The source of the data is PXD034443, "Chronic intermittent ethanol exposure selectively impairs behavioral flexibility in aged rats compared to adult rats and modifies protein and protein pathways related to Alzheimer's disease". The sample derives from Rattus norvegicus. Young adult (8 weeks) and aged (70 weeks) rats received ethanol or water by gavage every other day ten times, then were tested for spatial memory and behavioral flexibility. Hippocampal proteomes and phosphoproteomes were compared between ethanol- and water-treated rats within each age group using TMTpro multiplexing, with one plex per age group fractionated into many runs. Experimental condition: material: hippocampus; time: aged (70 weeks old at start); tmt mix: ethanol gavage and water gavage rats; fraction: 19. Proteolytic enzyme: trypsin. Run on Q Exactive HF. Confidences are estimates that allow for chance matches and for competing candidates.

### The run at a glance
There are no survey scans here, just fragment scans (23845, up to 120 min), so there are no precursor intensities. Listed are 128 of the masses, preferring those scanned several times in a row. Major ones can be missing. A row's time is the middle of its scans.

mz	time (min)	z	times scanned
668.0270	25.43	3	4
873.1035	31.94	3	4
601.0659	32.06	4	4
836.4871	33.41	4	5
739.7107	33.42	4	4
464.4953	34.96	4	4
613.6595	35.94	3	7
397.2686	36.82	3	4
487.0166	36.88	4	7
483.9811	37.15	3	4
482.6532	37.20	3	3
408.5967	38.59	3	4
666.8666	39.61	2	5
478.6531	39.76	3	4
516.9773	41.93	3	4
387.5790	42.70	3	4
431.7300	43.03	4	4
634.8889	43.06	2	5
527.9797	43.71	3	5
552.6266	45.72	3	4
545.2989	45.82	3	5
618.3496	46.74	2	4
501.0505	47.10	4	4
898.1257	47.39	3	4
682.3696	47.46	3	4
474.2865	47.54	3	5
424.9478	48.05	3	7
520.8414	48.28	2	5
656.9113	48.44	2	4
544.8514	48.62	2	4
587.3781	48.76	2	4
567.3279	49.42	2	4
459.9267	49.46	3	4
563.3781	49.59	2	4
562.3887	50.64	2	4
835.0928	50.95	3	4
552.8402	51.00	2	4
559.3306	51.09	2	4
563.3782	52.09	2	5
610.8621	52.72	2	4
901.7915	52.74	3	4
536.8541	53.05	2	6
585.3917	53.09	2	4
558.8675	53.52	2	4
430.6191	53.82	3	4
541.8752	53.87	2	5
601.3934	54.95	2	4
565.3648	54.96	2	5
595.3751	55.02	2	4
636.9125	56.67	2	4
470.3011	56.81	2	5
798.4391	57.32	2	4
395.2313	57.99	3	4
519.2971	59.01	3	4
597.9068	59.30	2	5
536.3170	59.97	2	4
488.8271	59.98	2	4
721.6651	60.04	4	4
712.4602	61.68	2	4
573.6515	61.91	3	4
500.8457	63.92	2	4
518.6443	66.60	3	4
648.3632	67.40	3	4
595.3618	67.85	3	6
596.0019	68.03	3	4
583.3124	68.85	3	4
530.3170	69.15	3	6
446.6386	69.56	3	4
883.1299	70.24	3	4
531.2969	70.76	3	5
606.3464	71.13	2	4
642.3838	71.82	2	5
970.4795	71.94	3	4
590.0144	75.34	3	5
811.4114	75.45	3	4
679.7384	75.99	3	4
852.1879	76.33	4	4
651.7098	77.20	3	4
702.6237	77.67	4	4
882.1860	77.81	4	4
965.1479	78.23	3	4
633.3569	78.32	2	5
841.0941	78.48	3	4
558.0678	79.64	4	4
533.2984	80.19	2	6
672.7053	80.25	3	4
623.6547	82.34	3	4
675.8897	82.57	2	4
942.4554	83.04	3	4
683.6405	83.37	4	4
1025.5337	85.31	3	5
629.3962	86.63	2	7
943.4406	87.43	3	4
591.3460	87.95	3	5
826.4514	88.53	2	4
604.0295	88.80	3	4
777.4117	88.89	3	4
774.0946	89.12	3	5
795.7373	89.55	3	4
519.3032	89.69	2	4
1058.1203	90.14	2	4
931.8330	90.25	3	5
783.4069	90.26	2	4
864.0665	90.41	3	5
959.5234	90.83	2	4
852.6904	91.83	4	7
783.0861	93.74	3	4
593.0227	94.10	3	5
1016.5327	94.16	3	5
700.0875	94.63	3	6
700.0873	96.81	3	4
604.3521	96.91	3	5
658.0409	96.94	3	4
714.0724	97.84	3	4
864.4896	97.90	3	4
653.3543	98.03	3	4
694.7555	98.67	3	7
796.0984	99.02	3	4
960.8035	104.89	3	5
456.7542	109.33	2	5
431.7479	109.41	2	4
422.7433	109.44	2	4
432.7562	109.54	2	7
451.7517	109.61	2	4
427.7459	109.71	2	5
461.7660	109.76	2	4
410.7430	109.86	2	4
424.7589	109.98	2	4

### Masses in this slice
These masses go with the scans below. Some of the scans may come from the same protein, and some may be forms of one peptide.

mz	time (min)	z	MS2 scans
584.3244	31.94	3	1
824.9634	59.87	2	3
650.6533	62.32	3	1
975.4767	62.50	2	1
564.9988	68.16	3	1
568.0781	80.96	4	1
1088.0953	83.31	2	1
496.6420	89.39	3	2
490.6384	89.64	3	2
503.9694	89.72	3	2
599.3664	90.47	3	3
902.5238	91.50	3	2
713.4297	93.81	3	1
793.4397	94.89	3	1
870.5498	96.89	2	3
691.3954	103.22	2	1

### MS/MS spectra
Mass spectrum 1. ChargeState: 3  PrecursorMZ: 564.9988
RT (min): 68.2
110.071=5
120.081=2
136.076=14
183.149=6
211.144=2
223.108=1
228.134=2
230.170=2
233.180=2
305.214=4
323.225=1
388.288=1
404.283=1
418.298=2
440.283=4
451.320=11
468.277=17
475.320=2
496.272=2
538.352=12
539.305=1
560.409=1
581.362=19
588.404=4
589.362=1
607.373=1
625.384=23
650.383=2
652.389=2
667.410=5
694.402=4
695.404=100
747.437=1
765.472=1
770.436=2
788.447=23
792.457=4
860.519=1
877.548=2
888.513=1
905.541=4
Ion assignments: 451.320 -> y_1 +K[TMTpro], 538.352 -> y_2 +S, 625.384 -> y_3 +S, 788.447 -> y_4 +Y, 468.277 -> b_1 +[TMTpro]-Y, 581.362 -> b_2 +L, 695.404 -> b_3 +N, 792.457 -> b_4 +P, 905.541 -> b_5 +L, 607.373 -> y_3-H2O, 770.436 -> y_4-H2O, 888.513 -> b_5-NH3, 440.283 -> a_1, 667.410 -> a_3, 877.548 -> a_5, 183.149 -> internal PL-CO, 211.144 -> internal PL, 228.134 -> internal LN, 136.076 -> imm. Y, 305.214 -> whole tag
Leading candidate: [TMTpro]-YLNPLYSSK[TMTpro] (prob. 0.99)
From: Phosphatidylinositol-3,5-bisphosphate 3-phosphatase MTMR6 (Mtmr6, A0A0G2JXT6)
Likely also present: [TMTpro]-LGLPNQLLINHR, charge 3, m/z 564.68; its peaks: 475.320 -> b_2, 539.305 -> y_4, 588.404 -> b_3, 652.389 -> y_5, 765.472 -> y_6

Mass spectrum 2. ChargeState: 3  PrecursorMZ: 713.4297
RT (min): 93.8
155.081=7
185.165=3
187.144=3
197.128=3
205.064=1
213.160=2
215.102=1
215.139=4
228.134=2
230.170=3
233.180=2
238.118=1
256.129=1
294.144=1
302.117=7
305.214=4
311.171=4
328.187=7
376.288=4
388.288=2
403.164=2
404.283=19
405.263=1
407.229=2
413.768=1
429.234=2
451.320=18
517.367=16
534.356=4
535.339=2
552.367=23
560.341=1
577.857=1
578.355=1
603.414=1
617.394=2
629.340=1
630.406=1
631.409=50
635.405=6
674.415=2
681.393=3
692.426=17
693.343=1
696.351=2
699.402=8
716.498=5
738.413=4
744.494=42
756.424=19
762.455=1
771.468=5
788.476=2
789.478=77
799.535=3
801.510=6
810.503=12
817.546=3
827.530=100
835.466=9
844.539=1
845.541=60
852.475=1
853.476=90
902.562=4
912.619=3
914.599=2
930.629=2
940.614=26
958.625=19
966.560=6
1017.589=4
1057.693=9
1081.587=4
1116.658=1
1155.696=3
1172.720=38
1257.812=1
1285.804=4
Ion assignments: 451.320 -> y_1 +K[TMTpro], 552.367 -> y_2 +T, 699.402 -> y_3 +M[Oxidation], 756.424 -> y_4 +G, 853.476 -> y_5 +P, 966.560 -> y_6 +L, 1081.587 -> y_7 +D, 404.283 -> b_1 +[TMTpro]-V, 517.367 -> b_2 +L, 631.409 -> b_3 +N, 744.494 -> b_4 +L, 845.541 -> b_5 +T, 958.625 -> b_6 +L, 1057.693 -> b_7 +V, 1172.720 -> b_8 +D, 1285.804 -> b_9 +L, 534.356 -> y_2-H2O, 535.339 -> y_2-NH3, 635.405 -> y_3-CH4SO, 681.393 -> y_3-H2O, 692.426 -> y_4-CH4SO, 738.413 -> y_4-H2O, 789.478 -> y_5-CH4SO, 835.466 -> y_5-H2O, 902.562 -> y_6-CH4SO, 1017.589 -> y_7-CH4SO, 1116.658 -> y_8-CH4SO, 827.530 -> b_5-H2O, 940.614 -> b_6-H2O, 1155.696 -> b_8-NH3, 376.288 -> a_1, 603.414 -> a_3, 716.498 -> a_4, 817.546 -> a_5, 930.629 -> a_6, 1257.812 -> a_9, 155.081 -> internal PG, 185.165 -> internal LV-CO, 187.144 -> internal LT-CO, 197.128 -> internal LT-H2O, 205.064 -> internal GM[Oxidation], 213.160 -> internal LV, 215.102 -> internal VD, 215.139 -> internal LT, 228.134 -> internal LN, 302.117 -> internal PGM[Oxidation], 328.187 -> internal LVD, 403.164 -> internal PGM[Oxidation]T, 429.234 -> internal TLVD, 305.214 -> whole tag
Leading candidate: [TMTpro]-VLNLTLVDLPGM[Oxidation]TK[TMTpro] (prob. 0.99)
From: Dynamin-1 (Dnm1, P21575)

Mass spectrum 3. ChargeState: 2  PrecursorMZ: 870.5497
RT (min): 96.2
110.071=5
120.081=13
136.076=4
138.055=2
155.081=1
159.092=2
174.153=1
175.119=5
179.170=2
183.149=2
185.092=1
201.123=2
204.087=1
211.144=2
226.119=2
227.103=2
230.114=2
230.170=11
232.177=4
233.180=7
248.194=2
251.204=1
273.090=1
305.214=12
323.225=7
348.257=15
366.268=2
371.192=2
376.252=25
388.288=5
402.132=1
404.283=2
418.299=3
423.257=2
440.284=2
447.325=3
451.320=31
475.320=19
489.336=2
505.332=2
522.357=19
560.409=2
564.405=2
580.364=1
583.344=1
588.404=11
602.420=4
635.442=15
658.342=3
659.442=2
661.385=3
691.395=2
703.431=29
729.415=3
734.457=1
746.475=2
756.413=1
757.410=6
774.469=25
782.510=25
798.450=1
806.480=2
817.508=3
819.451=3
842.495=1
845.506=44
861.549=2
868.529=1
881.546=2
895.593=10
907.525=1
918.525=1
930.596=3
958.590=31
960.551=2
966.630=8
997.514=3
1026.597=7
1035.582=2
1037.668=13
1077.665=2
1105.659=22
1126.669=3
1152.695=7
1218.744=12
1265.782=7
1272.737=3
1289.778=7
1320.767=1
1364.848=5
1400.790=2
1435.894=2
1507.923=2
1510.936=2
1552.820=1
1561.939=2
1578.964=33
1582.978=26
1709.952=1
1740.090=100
Ion assignments: 451.320 -> y_1 +K[TMTpro], 522.357 -> y_2 +A, 635.442 -> y_3 +L, 782.510 -> y_4 +F, 895.593 -> y_5 +I, 966.630 -> y_6 +A, 1037.668 -> y_7 +A, 1152.695 -> y_8 +D, 1265.782 -> y_9 +L, 1364.848 -> y_10 +V, 376.252 -> b_1 +[TMTpro]-A, 475.320 -> b_2 +V, 588.404 -> b_3 +L, 703.431 -> b_4 +D, 774.469 -> b_5 +A, 845.506 -> b_6 +A, 958.590 -> b_7 +I, 1105.659 -> b_8 +F, 1218.744 -> b_9 +L, 1289.778 -> b_10 +A, 505.332 -> y_2-NH3, 348.257 -> a_1, 447.325 -> a_2, 560.409 -> a_3, 746.475 -> a_5, 817.508 -> a_6, 930.596 -> a_7, 1077.665 -> a_8, 861.549 -> precursor-H2O++, 1740.090 -> precursor, 371.192 -> internal LDAA, 120.081 -> imm. F, 305.214 -> whole tag
Leading candidate: [TMTpro]-AVLDAAIFLAK[TMTpro] (prob. 0.99)
From: Phosphatidylinositol-3,5-bisphosphate 3-phosphatase MTMR6 (Mtmr6, A0A0G2JXT6)

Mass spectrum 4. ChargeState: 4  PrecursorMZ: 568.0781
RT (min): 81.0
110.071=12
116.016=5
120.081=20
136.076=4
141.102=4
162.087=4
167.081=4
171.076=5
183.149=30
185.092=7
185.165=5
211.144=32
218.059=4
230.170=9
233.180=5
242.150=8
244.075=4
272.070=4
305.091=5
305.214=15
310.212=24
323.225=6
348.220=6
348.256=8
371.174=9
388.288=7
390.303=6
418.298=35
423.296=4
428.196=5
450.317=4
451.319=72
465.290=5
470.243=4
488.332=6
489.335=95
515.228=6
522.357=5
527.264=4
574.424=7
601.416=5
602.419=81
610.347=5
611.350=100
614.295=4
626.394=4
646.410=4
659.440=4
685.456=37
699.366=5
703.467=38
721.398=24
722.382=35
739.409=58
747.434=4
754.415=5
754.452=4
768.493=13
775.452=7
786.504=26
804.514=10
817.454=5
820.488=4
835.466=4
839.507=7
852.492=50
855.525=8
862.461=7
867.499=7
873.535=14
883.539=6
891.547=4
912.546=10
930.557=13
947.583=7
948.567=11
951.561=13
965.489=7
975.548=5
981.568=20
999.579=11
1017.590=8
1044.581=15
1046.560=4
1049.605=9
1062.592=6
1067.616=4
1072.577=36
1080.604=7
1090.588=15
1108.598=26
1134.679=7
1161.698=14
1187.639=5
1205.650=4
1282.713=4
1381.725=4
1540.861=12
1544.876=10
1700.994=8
Ion assignments: 451.319 -> y_1 +K[TMTpro], 611.350 -> y_2 +C[Carbamidomethyl], 739.409 -> y_3 +Q, 852.492 -> y_4 +I, 951.561 -> y_5 +V, 1161.698 -> y_7 +PL, 418.298 -> b_1 +[TMTpro]-L, 489.335 -> b_2 +A, 602.419 -> b_3 +L, 703.467 -> b_4 +T, 804.514 -> b_5 +T, 891.547 -> b_6 +S, 948.567 -> b_7 +G, 1108.598 -> b_8 +C[Carbamidomethyl], 1205.650 -> b_9 +P, 721.398 -> y_3-H2O, 722.382 -> y_3-NH3, 835.466 -> y_4-NH3, 685.456 -> b_4-H2O, 786.504 -> b_5-H2O, 873.535 -> b_6-H2O, 930.557 -> b_7-H2O, 1090.588 -> b_8-H2O, 1187.639 -> b_9-H2O, 390.303 -> a_1, 574.424 -> a_3, 1080.604 -> a_8, 183.149 -> internal PL-CO, 211.144 -> internal PL, 218.059 -> internal GC[Carbamidomethyl], 242.150 -> internal IQ, 305.091 -> internal SGC[Carbamidomethyl], 310.212 -> internal PLV, 371.174 -> internal C[Carbamidomethyl]PL, 423.296 -> internal PLVI, 428.196 -> internal GC[Carbamidomethyl]PL, 470.243 -> internal C[Carbamidomethyl]PLV, 305.214 -> whole tag
Leading candidate: [TMTpro]-LALTTSGC[Carbamidomethyl]PLVIQC[Carbamidomethyl]K[TMTpro] (prob. 0.99)
From: Phosphatidylinositol-3,5-bisphosphate 3-phosphatase MTMR6 (Mtmr6, A0A0G2JXT6)

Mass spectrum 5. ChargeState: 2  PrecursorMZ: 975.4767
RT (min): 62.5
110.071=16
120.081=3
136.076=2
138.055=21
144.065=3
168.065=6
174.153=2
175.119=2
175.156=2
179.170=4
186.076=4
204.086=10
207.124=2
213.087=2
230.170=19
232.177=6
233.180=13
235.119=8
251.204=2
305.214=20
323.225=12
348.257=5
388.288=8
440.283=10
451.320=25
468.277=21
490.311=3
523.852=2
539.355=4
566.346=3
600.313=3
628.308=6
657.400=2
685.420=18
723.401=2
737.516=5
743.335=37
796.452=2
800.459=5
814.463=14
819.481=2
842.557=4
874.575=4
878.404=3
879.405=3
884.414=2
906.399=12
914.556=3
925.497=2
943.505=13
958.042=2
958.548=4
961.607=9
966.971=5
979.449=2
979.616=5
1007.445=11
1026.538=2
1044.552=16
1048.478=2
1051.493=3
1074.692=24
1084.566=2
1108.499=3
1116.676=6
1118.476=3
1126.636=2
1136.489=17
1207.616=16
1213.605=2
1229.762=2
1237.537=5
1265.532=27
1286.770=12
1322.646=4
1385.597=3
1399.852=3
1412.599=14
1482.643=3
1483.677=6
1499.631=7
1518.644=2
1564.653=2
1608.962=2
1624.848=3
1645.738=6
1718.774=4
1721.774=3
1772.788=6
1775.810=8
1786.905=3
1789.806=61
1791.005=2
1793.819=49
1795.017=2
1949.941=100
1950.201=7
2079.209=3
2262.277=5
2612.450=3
Ion assignments: 451.320 -> y_1 +K[TMTpro], 685.420 -> y_3 +FS, 814.463 -> y_4 +E, 943.505 -> y_5 +E, 1044.552 -> y_6 +T, 1207.616 -> y_7 +Y, 1322.646 -> y_8 +D, 468.277 -> b_1 +[TMTpro]-Y, 628.308 -> b_2 +C[Carbamidomethyl], 743.335 -> b_3 +D, 906.399 -> b_4 +Y, 1007.445 -> b_5 +T, 1136.489 -> b_6 +E, 1265.532 -> b_7 +E, 1412.599 -> b_8 +F, 1499.631 -> b_9 +S, 796.452 -> y_4-H2O, 925.497 -> y_5-H2O, 1026.538 -> y_6-H2O, 1118.476 -> b_6-H2O, 440.283 -> a_1, 600.313 -> a_2, 878.404 -> a_4, 979.449 -> a_5, 1108.499 -> a_6, 1237.537 -> a_7, 966.971 -> precursor-NH3++, 1949.941 -> precursor, 120.081 -> imm. F, 136.076 -> imm. Y, 305.214 -> whole tag, 879.405 -> a_4 isotope
Leading candidate: [TMTpro]-YC[Carbamidomethyl]DYTEEFSK[TMTpro] (prob. 0.99)
From: Phosphatidylinositol-3,5-bisphosphate 3-phosphatase MTMR6 (Mtmr6, A0A0G2JXT6)

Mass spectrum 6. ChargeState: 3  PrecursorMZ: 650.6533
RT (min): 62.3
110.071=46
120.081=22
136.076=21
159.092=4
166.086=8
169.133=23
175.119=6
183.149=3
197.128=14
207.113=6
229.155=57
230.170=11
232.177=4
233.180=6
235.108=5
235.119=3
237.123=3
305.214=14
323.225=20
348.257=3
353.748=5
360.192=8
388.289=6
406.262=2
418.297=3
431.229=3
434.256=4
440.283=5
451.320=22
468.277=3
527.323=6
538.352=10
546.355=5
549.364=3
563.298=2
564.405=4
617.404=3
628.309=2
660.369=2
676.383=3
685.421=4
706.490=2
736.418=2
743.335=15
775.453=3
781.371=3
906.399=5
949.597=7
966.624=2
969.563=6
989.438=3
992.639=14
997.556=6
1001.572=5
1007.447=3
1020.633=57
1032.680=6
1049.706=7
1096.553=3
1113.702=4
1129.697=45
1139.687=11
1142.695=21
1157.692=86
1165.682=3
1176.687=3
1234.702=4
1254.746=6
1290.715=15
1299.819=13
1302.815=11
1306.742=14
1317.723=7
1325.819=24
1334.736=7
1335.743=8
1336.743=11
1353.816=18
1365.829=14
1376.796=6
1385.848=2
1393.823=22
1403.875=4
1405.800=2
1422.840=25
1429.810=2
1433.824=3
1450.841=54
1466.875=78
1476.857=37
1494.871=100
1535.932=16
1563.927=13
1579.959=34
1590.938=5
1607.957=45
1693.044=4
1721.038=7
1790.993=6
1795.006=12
The same neutral mass as scan 5, in a different charge state and at about the same time. The peaks in common include that scan's b_1, b_2, b_3, b_4, b_5, y_1 and y_3.
Ion assignments: 451.320 -> y_1 +K[TMTpro], 538.352 -> y_2 +S, 685.421 -> y_3 +F, 468.277 -> b_1 +[TMTpro]-Y, 628.309 -> b_2 +C[Carbamidomethyl], 743.335 -> b_3 +D, 906.399 -> b_4 +Y, 1007.447 -> b_5 +T, 989.438 -> b_5-H2O, 440.283 -> a_1, 120.081 -> imm. F, 136.076 -> imm. Y, 305.214 -> whole tag
Leading candidate: [TMTpro]-YC[Carbamidomethyl]DYTEEFSK[TMTpro] (prob. 0.90)
From: Phosphatidylinositol-3,5-bisphosphate 3-phosphatase MTMR6 (Mtmr6, A0A0G2JXT6)

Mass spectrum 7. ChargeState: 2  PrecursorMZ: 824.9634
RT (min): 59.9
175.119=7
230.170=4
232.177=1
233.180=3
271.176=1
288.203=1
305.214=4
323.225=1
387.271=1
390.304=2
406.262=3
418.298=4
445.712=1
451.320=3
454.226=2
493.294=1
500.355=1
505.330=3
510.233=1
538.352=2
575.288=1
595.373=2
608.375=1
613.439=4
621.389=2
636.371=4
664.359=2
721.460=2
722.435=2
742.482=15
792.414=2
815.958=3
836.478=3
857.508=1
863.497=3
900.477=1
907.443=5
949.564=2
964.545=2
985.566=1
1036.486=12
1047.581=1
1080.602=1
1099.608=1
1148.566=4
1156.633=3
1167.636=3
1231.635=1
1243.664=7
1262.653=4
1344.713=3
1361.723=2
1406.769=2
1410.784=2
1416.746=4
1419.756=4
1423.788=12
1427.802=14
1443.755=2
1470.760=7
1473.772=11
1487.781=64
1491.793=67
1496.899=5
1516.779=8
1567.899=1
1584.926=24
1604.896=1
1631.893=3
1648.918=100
Ion assignments: 175.119 -> y_1 +R, 288.203 -> y_2 +I, 387.271 -> y_3 +V, 500.355 -> y_4 +L, 613.439 -> y_5 +I, 742.482 -> y_6 +E, 857.508 -> y_7 +D, 985.566 -> y_8 +Q, 1099.608 -> y_9 +N, 1156.633 -> y_10 +G, 1243.664 -> y_11 +S, 406.262 -> b_1 +[TMTpro]-T, 493.294 -> b_2 +S, 664.359 -> b_4 +GN, 792.414 -> b_5 +Q, 907.443 -> b_6 +D, 1036.486 -> b_7 +E, 1262.653 -> b_9 +IL, 1361.723 -> b_10 +V, 271.176 -> y_2-NH3, 815.958 -> precursor-H2O++, 1648.918 -> precursor, 305.214 -> whole tag
Leading candidate: [TMTpro]-TSGNQDEILVIR (prob. 0.99)
From: Dynamin-1 (Dnm1, P21575)

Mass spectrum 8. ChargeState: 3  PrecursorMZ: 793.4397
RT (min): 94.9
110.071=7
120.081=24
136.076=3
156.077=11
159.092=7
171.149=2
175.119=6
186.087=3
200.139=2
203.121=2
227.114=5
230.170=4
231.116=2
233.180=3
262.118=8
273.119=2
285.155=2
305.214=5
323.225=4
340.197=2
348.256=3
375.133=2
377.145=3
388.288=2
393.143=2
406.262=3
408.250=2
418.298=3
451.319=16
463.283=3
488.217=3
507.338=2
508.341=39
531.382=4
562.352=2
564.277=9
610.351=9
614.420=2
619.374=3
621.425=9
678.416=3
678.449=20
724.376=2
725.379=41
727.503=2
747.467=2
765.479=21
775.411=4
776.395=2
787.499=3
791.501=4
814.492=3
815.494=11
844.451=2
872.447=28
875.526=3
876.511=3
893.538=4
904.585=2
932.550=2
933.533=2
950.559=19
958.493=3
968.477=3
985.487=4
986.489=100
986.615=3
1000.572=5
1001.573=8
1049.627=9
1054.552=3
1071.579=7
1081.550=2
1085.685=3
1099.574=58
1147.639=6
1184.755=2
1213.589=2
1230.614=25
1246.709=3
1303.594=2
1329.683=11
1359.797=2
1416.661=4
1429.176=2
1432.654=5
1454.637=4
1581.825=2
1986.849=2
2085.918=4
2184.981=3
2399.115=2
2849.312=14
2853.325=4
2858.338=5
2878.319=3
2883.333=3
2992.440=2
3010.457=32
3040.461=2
Ion assignments: 451.319 -> y_1 +K[TMTpro], 508.341 -> y_2 +G, 621.425 -> y_3 +L, 678.449 -> y_4 +G, 765.479 -> y_5 +S, 893.538 -> y_6 +Q, 950.559 -> y_7 +G, 1049.627 -> y_8 +V, 406.262 -> b_1 +[TMTpro]-T, 463.283 -> b_2 +G, 610.351 -> b_3 +F, 725.379 -> b_4 +D, 872.447 -> b_5 +F, 986.489 -> b_6 +N, 1099.574 -> b_7 +I, 1230.614 -> b_8 +M, 1329.683 -> b_9 +V, 747.467 -> y_5-H2O, 875.526 -> y_6-H2O, 876.511 -> y_6-NH3, 932.550 -> y_7-H2O, 933.533 -> y_7-NH3, 968.477 -> b_6-H2O, 1213.589 -> b_8-NH3, 844.451 -> a_5, 958.493 -> a_6, 1071.579 -> a_7, 186.087 -> internal GQ, 203.121 -> internal MV-CO, 231.116 -> internal MV, 262.118 -> internal FN, 273.119 -> internal GQS, 285.155 -> internal VGQ, 377.145 -> internal DFN, 120.081 -> imm. F, 305.214 -> whole tag
Leading candidate: [TMTpro]-TGFDFNIMVVGQSGLGK[TMTpro] (prob. 0.99)
From: Neuronal-specific septin-3 (Septin3, Q9WU34)

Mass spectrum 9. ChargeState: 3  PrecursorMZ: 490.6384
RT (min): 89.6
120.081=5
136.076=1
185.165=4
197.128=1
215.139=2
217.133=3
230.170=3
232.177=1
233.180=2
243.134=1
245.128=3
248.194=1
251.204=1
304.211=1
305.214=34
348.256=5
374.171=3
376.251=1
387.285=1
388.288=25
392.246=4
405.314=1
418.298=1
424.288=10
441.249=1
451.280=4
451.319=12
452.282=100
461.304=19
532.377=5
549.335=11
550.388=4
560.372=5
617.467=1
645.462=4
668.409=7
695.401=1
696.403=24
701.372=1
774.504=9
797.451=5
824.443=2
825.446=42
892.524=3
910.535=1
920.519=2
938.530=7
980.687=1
Ion assignments: -
Leading candidate: no confident match

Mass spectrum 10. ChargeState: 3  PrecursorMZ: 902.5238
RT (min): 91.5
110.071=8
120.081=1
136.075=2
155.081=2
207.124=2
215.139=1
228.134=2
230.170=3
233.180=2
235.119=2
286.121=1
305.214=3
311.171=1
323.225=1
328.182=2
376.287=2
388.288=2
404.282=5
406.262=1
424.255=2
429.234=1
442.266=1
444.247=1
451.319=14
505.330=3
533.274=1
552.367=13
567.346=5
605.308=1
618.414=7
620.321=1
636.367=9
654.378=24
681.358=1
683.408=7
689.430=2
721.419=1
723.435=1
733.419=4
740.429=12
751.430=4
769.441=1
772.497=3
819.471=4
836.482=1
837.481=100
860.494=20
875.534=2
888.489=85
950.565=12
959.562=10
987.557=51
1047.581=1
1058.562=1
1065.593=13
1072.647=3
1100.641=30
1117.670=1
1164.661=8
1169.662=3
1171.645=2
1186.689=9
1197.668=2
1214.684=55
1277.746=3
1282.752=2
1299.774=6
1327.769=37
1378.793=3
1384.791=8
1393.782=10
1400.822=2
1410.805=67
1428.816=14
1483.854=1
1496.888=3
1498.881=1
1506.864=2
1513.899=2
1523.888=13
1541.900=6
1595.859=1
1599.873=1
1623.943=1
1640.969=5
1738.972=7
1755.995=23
Relative to scan 2, this peptide measures about 567.28 Da heavier. Shared peaks include scan 2's b_1, y_1 and y_2.
Ion assignments: 451.319 -> y_1 +K[TMTpro], 552.367 -> y_2 +T, 683.408 -> y_3 +M, 740.429 -> y_4 +G, 837.481 -> y_5 +P, 950.565 -> y_6 +L, 1065.593 -> y_7 +D, 1164.661 -> y_8 +V, 1277.746 -> y_9 +L, 1378.793 -> y_10 +T, 404.282 -> b_1 +[TMTpro]-V, 567.346 -> b_2 +Y, 654.378 -> b_3 +S, 751.430 -> b_4 +P, 888.489 -> b_5 +H, 987.557 -> b_6 +V, 1100.641 -> b_7 +L, 1214.684 -> b_8 +N, 1327.769 -> b_9 +L, 1428.816 -> b_10 +T, 1541.900 -> b_11 +L, 1640.969 -> b_12 +V, 1755.995 -> b_13 +D, 819.471 -> y_5-H2O, 1047.581 -> y_7-H2O, 636.367 -> b_3-H2O, 733.419 -> b_4-H2O, 1197.668 -> b_8-NH3, 1410.805 -> b_10-H2O, 1523.888 -> b_11-H2O, 1623.943 -> b_12-NH3, 1738.972 -> b_13-NH3, 376.287 -> a_1, 723.435 -> a_4, 860.494 -> a_5, 959.562 -> a_6, 1072.647 -> a_7, 1186.689 -> a_8, 1299.774 -> a_9, 1400.822 -> a_10, 1513.899 -> a_11, 155.081 -> internal PG, 207.124 -> internal PH-CO, 215.139 -> internal LT, 228.134 -> internal LN, 235.119 -> internal PH, 286.121 -> internal PGM, 429.234 -> internal TLVD, 442.266 -> internal LNLT, 110.071 -> imm. H, 136.075 -> imm. Y, 305.214 -> whole tag
Leading candidate: [TMTpro]-VYSPHVLNLTLVDLPGMTK[TMTpro] (prob. 0.99)
From: Dynamin-1 (Dnm1, P21575)

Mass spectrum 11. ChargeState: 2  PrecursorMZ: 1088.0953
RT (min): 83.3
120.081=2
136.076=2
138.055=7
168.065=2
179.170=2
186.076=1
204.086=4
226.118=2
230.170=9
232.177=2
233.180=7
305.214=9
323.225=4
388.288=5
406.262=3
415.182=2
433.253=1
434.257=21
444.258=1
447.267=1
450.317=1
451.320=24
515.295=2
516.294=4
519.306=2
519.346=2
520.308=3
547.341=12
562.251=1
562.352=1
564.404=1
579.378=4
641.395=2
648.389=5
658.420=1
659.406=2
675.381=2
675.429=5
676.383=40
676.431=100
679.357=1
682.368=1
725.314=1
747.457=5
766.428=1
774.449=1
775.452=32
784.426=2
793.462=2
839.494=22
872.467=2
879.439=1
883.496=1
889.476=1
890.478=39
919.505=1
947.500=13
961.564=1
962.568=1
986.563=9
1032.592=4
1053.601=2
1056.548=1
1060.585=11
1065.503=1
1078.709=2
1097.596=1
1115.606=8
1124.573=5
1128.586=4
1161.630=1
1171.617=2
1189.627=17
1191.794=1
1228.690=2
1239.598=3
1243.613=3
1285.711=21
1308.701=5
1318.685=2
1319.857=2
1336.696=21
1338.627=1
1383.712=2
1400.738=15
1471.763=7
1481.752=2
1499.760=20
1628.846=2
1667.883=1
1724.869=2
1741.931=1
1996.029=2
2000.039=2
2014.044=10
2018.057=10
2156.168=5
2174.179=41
Ion assignments: 451.320 -> y_1 +K[TMTpro], 579.378 -> y_2 +Q, 676.431 -> y_3 +P, 839.494 -> y_4 +Y, 986.563 -> y_5 +F, 1115.606 -> y_6 +E, 1228.690 -> y_7 +I, 1285.711 -> y_8 +G, 1400.738 -> y_9 +N[Deamidated], 1628.846 -> y_11 +EV, 1741.931 -> y_12 +L, 434.257 -> b_1 +[TMTpro]-E, 547.341 -> b_2 +L, 676.383 -> b_3 +E, 775.452 -> b_4 +V, 890.478 -> b_5 +N[Deamidated], 947.500 -> b_6 +G, 1060.585 -> b_7 +I, 1189.627 -> b_8 +E, 1336.696 -> b_9 +F, 1499.760 -> b_10 +Y, 1724.869 -> b_12 +PQ, 562.352 -> y_2-NH3, 658.420 -> y_3-H2O, 659.406 -> y_3-NH3, 1097.596 -> y_6-H2O, 1383.712 -> y_9-NH3, 872.467 -> b_5-H2O, 1171.617 -> b_8-H2O, 1318.685 -> b_9-H2O, 1481.752 -> b_10-H2O, 406.262 -> a_1, 519.346 -> a_2, 648.389 -> a_3, 747.457 -> a_4, 919.505 -> a_6, 1032.592 -> a_7, 1161.630 -> a_8, 1308.701 -> a_9, 1471.763 -> a_10, 226.118 -> internal PQ, 415.182 -> internal N[Deamidated]GIE, 120.081 -> imm. F, 136.076 -> imm. Y, 305.214 -> whole tag
Leading candidate: [TMTpro]-ELEVN[Deamidated]GIEFYPQK[TMTpro] (prob. 0.99)
From: Neuronal-specific septin-3 (Septin3, Q9WU34)

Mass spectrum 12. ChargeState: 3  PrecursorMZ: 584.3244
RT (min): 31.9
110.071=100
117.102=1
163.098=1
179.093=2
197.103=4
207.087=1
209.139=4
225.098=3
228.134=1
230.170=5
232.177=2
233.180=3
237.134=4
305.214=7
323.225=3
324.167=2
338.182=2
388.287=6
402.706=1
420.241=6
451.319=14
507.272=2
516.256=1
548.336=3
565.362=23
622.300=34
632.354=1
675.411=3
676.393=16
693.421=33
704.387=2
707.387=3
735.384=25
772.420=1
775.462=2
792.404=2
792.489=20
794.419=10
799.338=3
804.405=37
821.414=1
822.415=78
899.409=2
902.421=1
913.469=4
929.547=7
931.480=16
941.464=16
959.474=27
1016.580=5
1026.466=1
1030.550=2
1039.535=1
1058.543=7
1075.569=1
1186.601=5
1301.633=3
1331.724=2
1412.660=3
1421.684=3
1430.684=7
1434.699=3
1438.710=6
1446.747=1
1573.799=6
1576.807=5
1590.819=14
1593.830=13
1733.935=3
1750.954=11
Ion assignments: 451.319 -> y_1 +K[TMTpro], 565.362 -> y_2 +N, 693.421 -> y_3 +Q, 792.489 -> y_4 +V, 929.547 -> y_5 +H, 1016.580 -> y_6 +S, 1331.724 -> y_9 +SDL, 420.241 -> b_1 +[TMTpro]-D, 507.272 -> b_2 +S, 622.300 -> b_3 +D, 735.384 -> b_4 +L, 822.415 -> b_5 +S, 959.474 -> b_6 +H, 1058.543 -> b_7 +V, 1186.601 -> b_8 +Q, 548.336 -> y_2-NH3, 675.411 -> y_3-H2O, 676.393 -> y_3-NH3, 775.462 -> y_4-NH3, 804.405 -> b_5-H2O, 941.464 -> b_6-H2O, 707.387 -> a_4, 794.419 -> a_5, 931.480 -> a_6, 1030.550 -> a_7, 1750.954 -> precursor, 197.103 -> internal SH-CO, 207.087 -> internal SH-H2O, 209.139 -> internal HV-CO, 225.098 -> internal SH, 228.134 -> internal VQ, 237.134 -> internal HV, 324.167 -> internal SHV, 338.182 -> internal LSH, 110.071 -> imm. H, 305.214 -> whole tag
Leading candidate: [TMTpro]-DSDLSHVQNK[TMTpro] (prob. 0.99)
From: Heterogeneous nuclear ribonucleoprotein Q (Syncrip, M0R735)

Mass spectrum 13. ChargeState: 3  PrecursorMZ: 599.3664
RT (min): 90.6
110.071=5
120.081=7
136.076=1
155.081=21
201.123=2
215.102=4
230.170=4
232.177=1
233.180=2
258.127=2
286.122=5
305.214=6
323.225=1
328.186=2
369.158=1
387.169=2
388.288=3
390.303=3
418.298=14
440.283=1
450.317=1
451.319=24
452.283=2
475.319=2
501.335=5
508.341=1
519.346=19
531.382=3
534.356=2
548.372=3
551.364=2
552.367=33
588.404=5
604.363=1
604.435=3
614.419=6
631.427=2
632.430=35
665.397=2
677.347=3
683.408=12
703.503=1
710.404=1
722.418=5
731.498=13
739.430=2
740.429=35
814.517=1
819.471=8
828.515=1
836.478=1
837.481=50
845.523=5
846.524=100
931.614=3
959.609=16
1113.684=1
Against scan 10, this peptide measures about 909.47 Da lighter. Shared peaks include that scan's y_1, y_2, y_3, y_4 and y_5. Moved by the same mass: scan 10's b_9 to 418.298 (b_1 here), b_10 to 519.346 (b_2 here), b_11 to 632.430 (b_3 here), b_12 to 731.498 (b_4 here), b_13 to 846.524 (b_5 here).
Ion assignments: 451.319 -> y_1 +K[TMTpro], 552.367 -> y_2 +T, 683.408 -> y_3 +M, 740.429 -> y_4 +G, 837.481 -> y_5 +P, 418.298 -> b_1 +[TMTpro]-L, 519.346 -> b_2 +T, 632.430 -> b_3 +L, 731.498 -> b_4 +V, 846.524 -> b_5 +D, 959.609 -> b_6 +L, 1113.684 -> b_8 +PG, 534.356 -> y_2-H2O, 665.397 -> y_3-H2O, 722.418 -> y_4-H2O, 819.471 -> y_5-H2O, 501.335 -> b_2-H2O, 614.419 -> b_3-H2O, 828.515 -> b_5-H2O, 390.303 -> a_1, 604.435 -> a_3, 703.503 -> a_4, 931.614 -> a_6, 155.081 -> internal PG, 215.102 -> internal VD, 286.122 -> internal PGM, 328.186 -> internal LVD, 387.169 -> internal PGMT, 305.214 -> whole tag
Leading candidate: [TMTpro]-LTLVDLPGMTK[TMTpro] (prob. 0.99)
From: Dynamin-1 (Dnm1, P21575) (or a close relative)

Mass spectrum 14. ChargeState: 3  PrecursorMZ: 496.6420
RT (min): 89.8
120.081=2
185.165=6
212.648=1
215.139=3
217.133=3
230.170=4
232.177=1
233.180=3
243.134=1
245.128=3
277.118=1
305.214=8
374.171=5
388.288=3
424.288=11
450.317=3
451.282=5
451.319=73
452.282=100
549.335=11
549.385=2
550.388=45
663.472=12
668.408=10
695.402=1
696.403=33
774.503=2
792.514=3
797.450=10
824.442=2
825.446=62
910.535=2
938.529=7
Ion assignments: 451.319 -> y_1 +K[TMTpro], 550.388 -> y_2 +V, 663.472 -> y_3 +L, 792.514 -> y_4 +E, 452.282 -> b_1 +[TMTpro]-F, 549.335 -> b_2 +P, 696.403 -> b_3 +F, 825.446 -> b_4 +E, 938.529 -> b_5 +L, 774.503 -> y_4-H2O, 424.288 -> a_1, 668.408 -> a_3, 797.450 -> a_4, 910.535 -> a_5, 215.139 -> internal EL-CO, 217.133 -> internal PF-CO, 243.134 -> internal EL, 245.128 -> internal PF, 277.118 -> internal FE, 374.171 -> internal PFE, 120.081 -> imm. F, 305.214 -> whole tag
Leading candidate: [TMTpro]-FPFELVK[TMTpro] (prob. 0.50); [TMTpro]-FPFEIVK[TMTpro] (prob. 0.50)
From: Dynamin-1 (Dnm1, P21575) (or a close relative)

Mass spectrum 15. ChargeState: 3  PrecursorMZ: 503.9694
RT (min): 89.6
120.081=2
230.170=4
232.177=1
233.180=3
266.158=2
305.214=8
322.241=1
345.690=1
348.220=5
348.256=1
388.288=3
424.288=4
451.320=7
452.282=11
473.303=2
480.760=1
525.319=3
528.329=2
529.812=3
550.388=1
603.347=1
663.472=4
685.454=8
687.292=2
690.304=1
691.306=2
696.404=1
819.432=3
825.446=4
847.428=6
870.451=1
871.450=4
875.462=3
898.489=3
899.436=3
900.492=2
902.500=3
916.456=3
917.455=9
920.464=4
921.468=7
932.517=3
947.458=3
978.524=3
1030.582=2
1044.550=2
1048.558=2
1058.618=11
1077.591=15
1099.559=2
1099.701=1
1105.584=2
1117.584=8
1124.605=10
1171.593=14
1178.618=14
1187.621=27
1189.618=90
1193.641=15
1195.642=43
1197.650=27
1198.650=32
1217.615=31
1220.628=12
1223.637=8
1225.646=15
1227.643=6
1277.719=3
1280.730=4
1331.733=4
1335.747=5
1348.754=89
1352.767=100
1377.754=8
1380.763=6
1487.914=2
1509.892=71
Ion assignments: 451.320 -> y_1 +K[TMTpro], 550.388 -> y_2 +V, 663.472 -> y_3 +L, 1058.618 -> y_6 +PFE[Cation:Na], 529.812 -> y_6++, 452.282 -> b_1 +[TMTpro]-F, 696.404 -> b_3 +PF, 847.428 -> b_4 +E[Cation:Na], 424.288 -> a_1, 819.432 -> a_4, 1509.892 -> precursor, 120.081 -> imm. F, 305.214 -> whole tag
Leading candidate: [TMTpro]-FPFELVK[TMTpro], carrying a sodium ion in place of a proton (+21.982 Da) at an undetermined site (prob. 0.35); [TMTpro]-FPFEIVK[TMTpro] plus a sodium ion in place of a proton (+21.982 Da), site not determined (prob. 0.05)
From: Dynamin-1 (Dnm1, P21575) (or a close relative), if the peptide is right

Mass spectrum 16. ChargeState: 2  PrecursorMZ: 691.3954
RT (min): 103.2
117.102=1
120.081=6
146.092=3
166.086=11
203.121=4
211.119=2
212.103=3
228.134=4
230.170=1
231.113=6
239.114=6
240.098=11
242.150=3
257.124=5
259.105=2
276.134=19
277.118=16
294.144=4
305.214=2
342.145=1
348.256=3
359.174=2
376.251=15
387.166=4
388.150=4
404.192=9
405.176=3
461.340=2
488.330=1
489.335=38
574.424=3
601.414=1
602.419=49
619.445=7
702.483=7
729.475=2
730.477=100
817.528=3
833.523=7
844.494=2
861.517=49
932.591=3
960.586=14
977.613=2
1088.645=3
Ion assignments: 166.086 -> y_1 +F, 294.144 -> y_2 +Q, 376.251 -> b_1 +[TMTpro]-A, 489.335 -> b_2 +L, 602.419 -> b_3 +L, 730.477 -> b_4 +Q, 861.517 -> b_5 +M, 960.586 -> b_6 +V, 1088.645 -> b_7 +Q, 276.134 -> y_2-H2O, 277.118 -> y_2-NH3, 404.192 -> y_3-H2O, 405.176 -> y_3-NH3, 844.494 -> b_5-NH3, 348.256 -> a_1, 461.340 -> a_2, 574.424 -> a_3, 702.483 -> a_4, 833.523 -> a_5, 932.591 -> a_6, 228.134 -> internal VQ, 242.150 -> internal LQ, 257.124 -> internal QQ, 359.174 -> internal QMV, 120.081 -> imm. F, 305.214 -> whole tag
Leading candidate: [TMTpro]-ALLQMVQQF (prob. 0.99)
From: Dynamin-1 (Dnm1, P21575) (or a close relative)

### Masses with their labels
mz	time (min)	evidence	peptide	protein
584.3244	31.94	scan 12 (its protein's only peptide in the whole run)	[TMTpro]-DSDLSHVQNK[TMTpro]	Syncrip (rests on one peptide)
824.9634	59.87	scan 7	[TMTpro]-TSGNQDEILVIR	Dnm1
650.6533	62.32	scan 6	[TMTpro]-YC[Carbamidomethyl]DYTEEFSK[TMTpro]	Mtmr6
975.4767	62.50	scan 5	[TMTpro]-YC[Carbamidomethyl]DYTEEFSK[TMTpro]	Mtmr6
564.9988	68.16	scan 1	[TMTpro]-YLNPLYSSK[TMTpro]	Mtmr6
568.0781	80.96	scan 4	[TMTpro]-LALTTSGC[Carbamidomethyl]PLVIQC[Carbamidomethyl]K[TMTpro]	Mtmr6
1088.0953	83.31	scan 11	[TMTpro]-ELEVN[Deamidated]GIEFYPQK[TMTpro]	Septin3
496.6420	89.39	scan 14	[TMTpro]-FPFELVK[TMTpro] (I or L uncertain)	Dnm1 (or a close relative)
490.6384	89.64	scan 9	unknown	-
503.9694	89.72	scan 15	[TMTpro]-FPFELVK[TMTpro] with a sodium ion in place of a proton (+21.982 Da) (unlocalised) (only a guess)	Dnm1 (or a close relative), if the peptide is right
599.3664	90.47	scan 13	[TMTpro]-LTLVDLPGMTK[TMTpro]	Dnm1 (or a close relative)
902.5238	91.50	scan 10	[TMTpro]-VYSPHVLNLTLVDLPGMTK[TMTpro]	Dnm1
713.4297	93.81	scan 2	[TMTpro]-VLNLTLVDLPGM[Oxidation]TK[TMTpro]	Dnm1
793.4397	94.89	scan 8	[TMTpro]-TGFDFNIMVVGQSGLGK[TMTpro]	Septin3
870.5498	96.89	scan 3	[TMTpro]-AVLDAAIFLAK[TMTpro]	Mtmr6
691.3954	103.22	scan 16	[TMTpro]-ALLQMVQQF	Dnm1 (or a close relative)

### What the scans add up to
- Scans 1, 3, 4, 5 and 6: 4 peptides of Phosphatidylinositol-3,5-bisphosphate 3-phosphatase MTMR6 (Mtmr6, A0A0G2JXT6). These scans cover residues 59-73, 351-361, 506-514 and 629-638 of its 655 residues.
- Scans 2, 7, 10, 13, 14 and 16: 6 peptides of Dynamin-1 (Dnm1, P21575). These scans cover residues 124-142, 328-336, 370-376 and 511-522 of its 864 residues. 3 of the peptides could also come from a close relative. Scan 15 may belong here too.
- Scans 8 and 11: 2 peptides of Neuronal-specific septin-3 (Septin3, Q9WU34). These scans cover residues 58-74 and 227-239 of its 358 residues.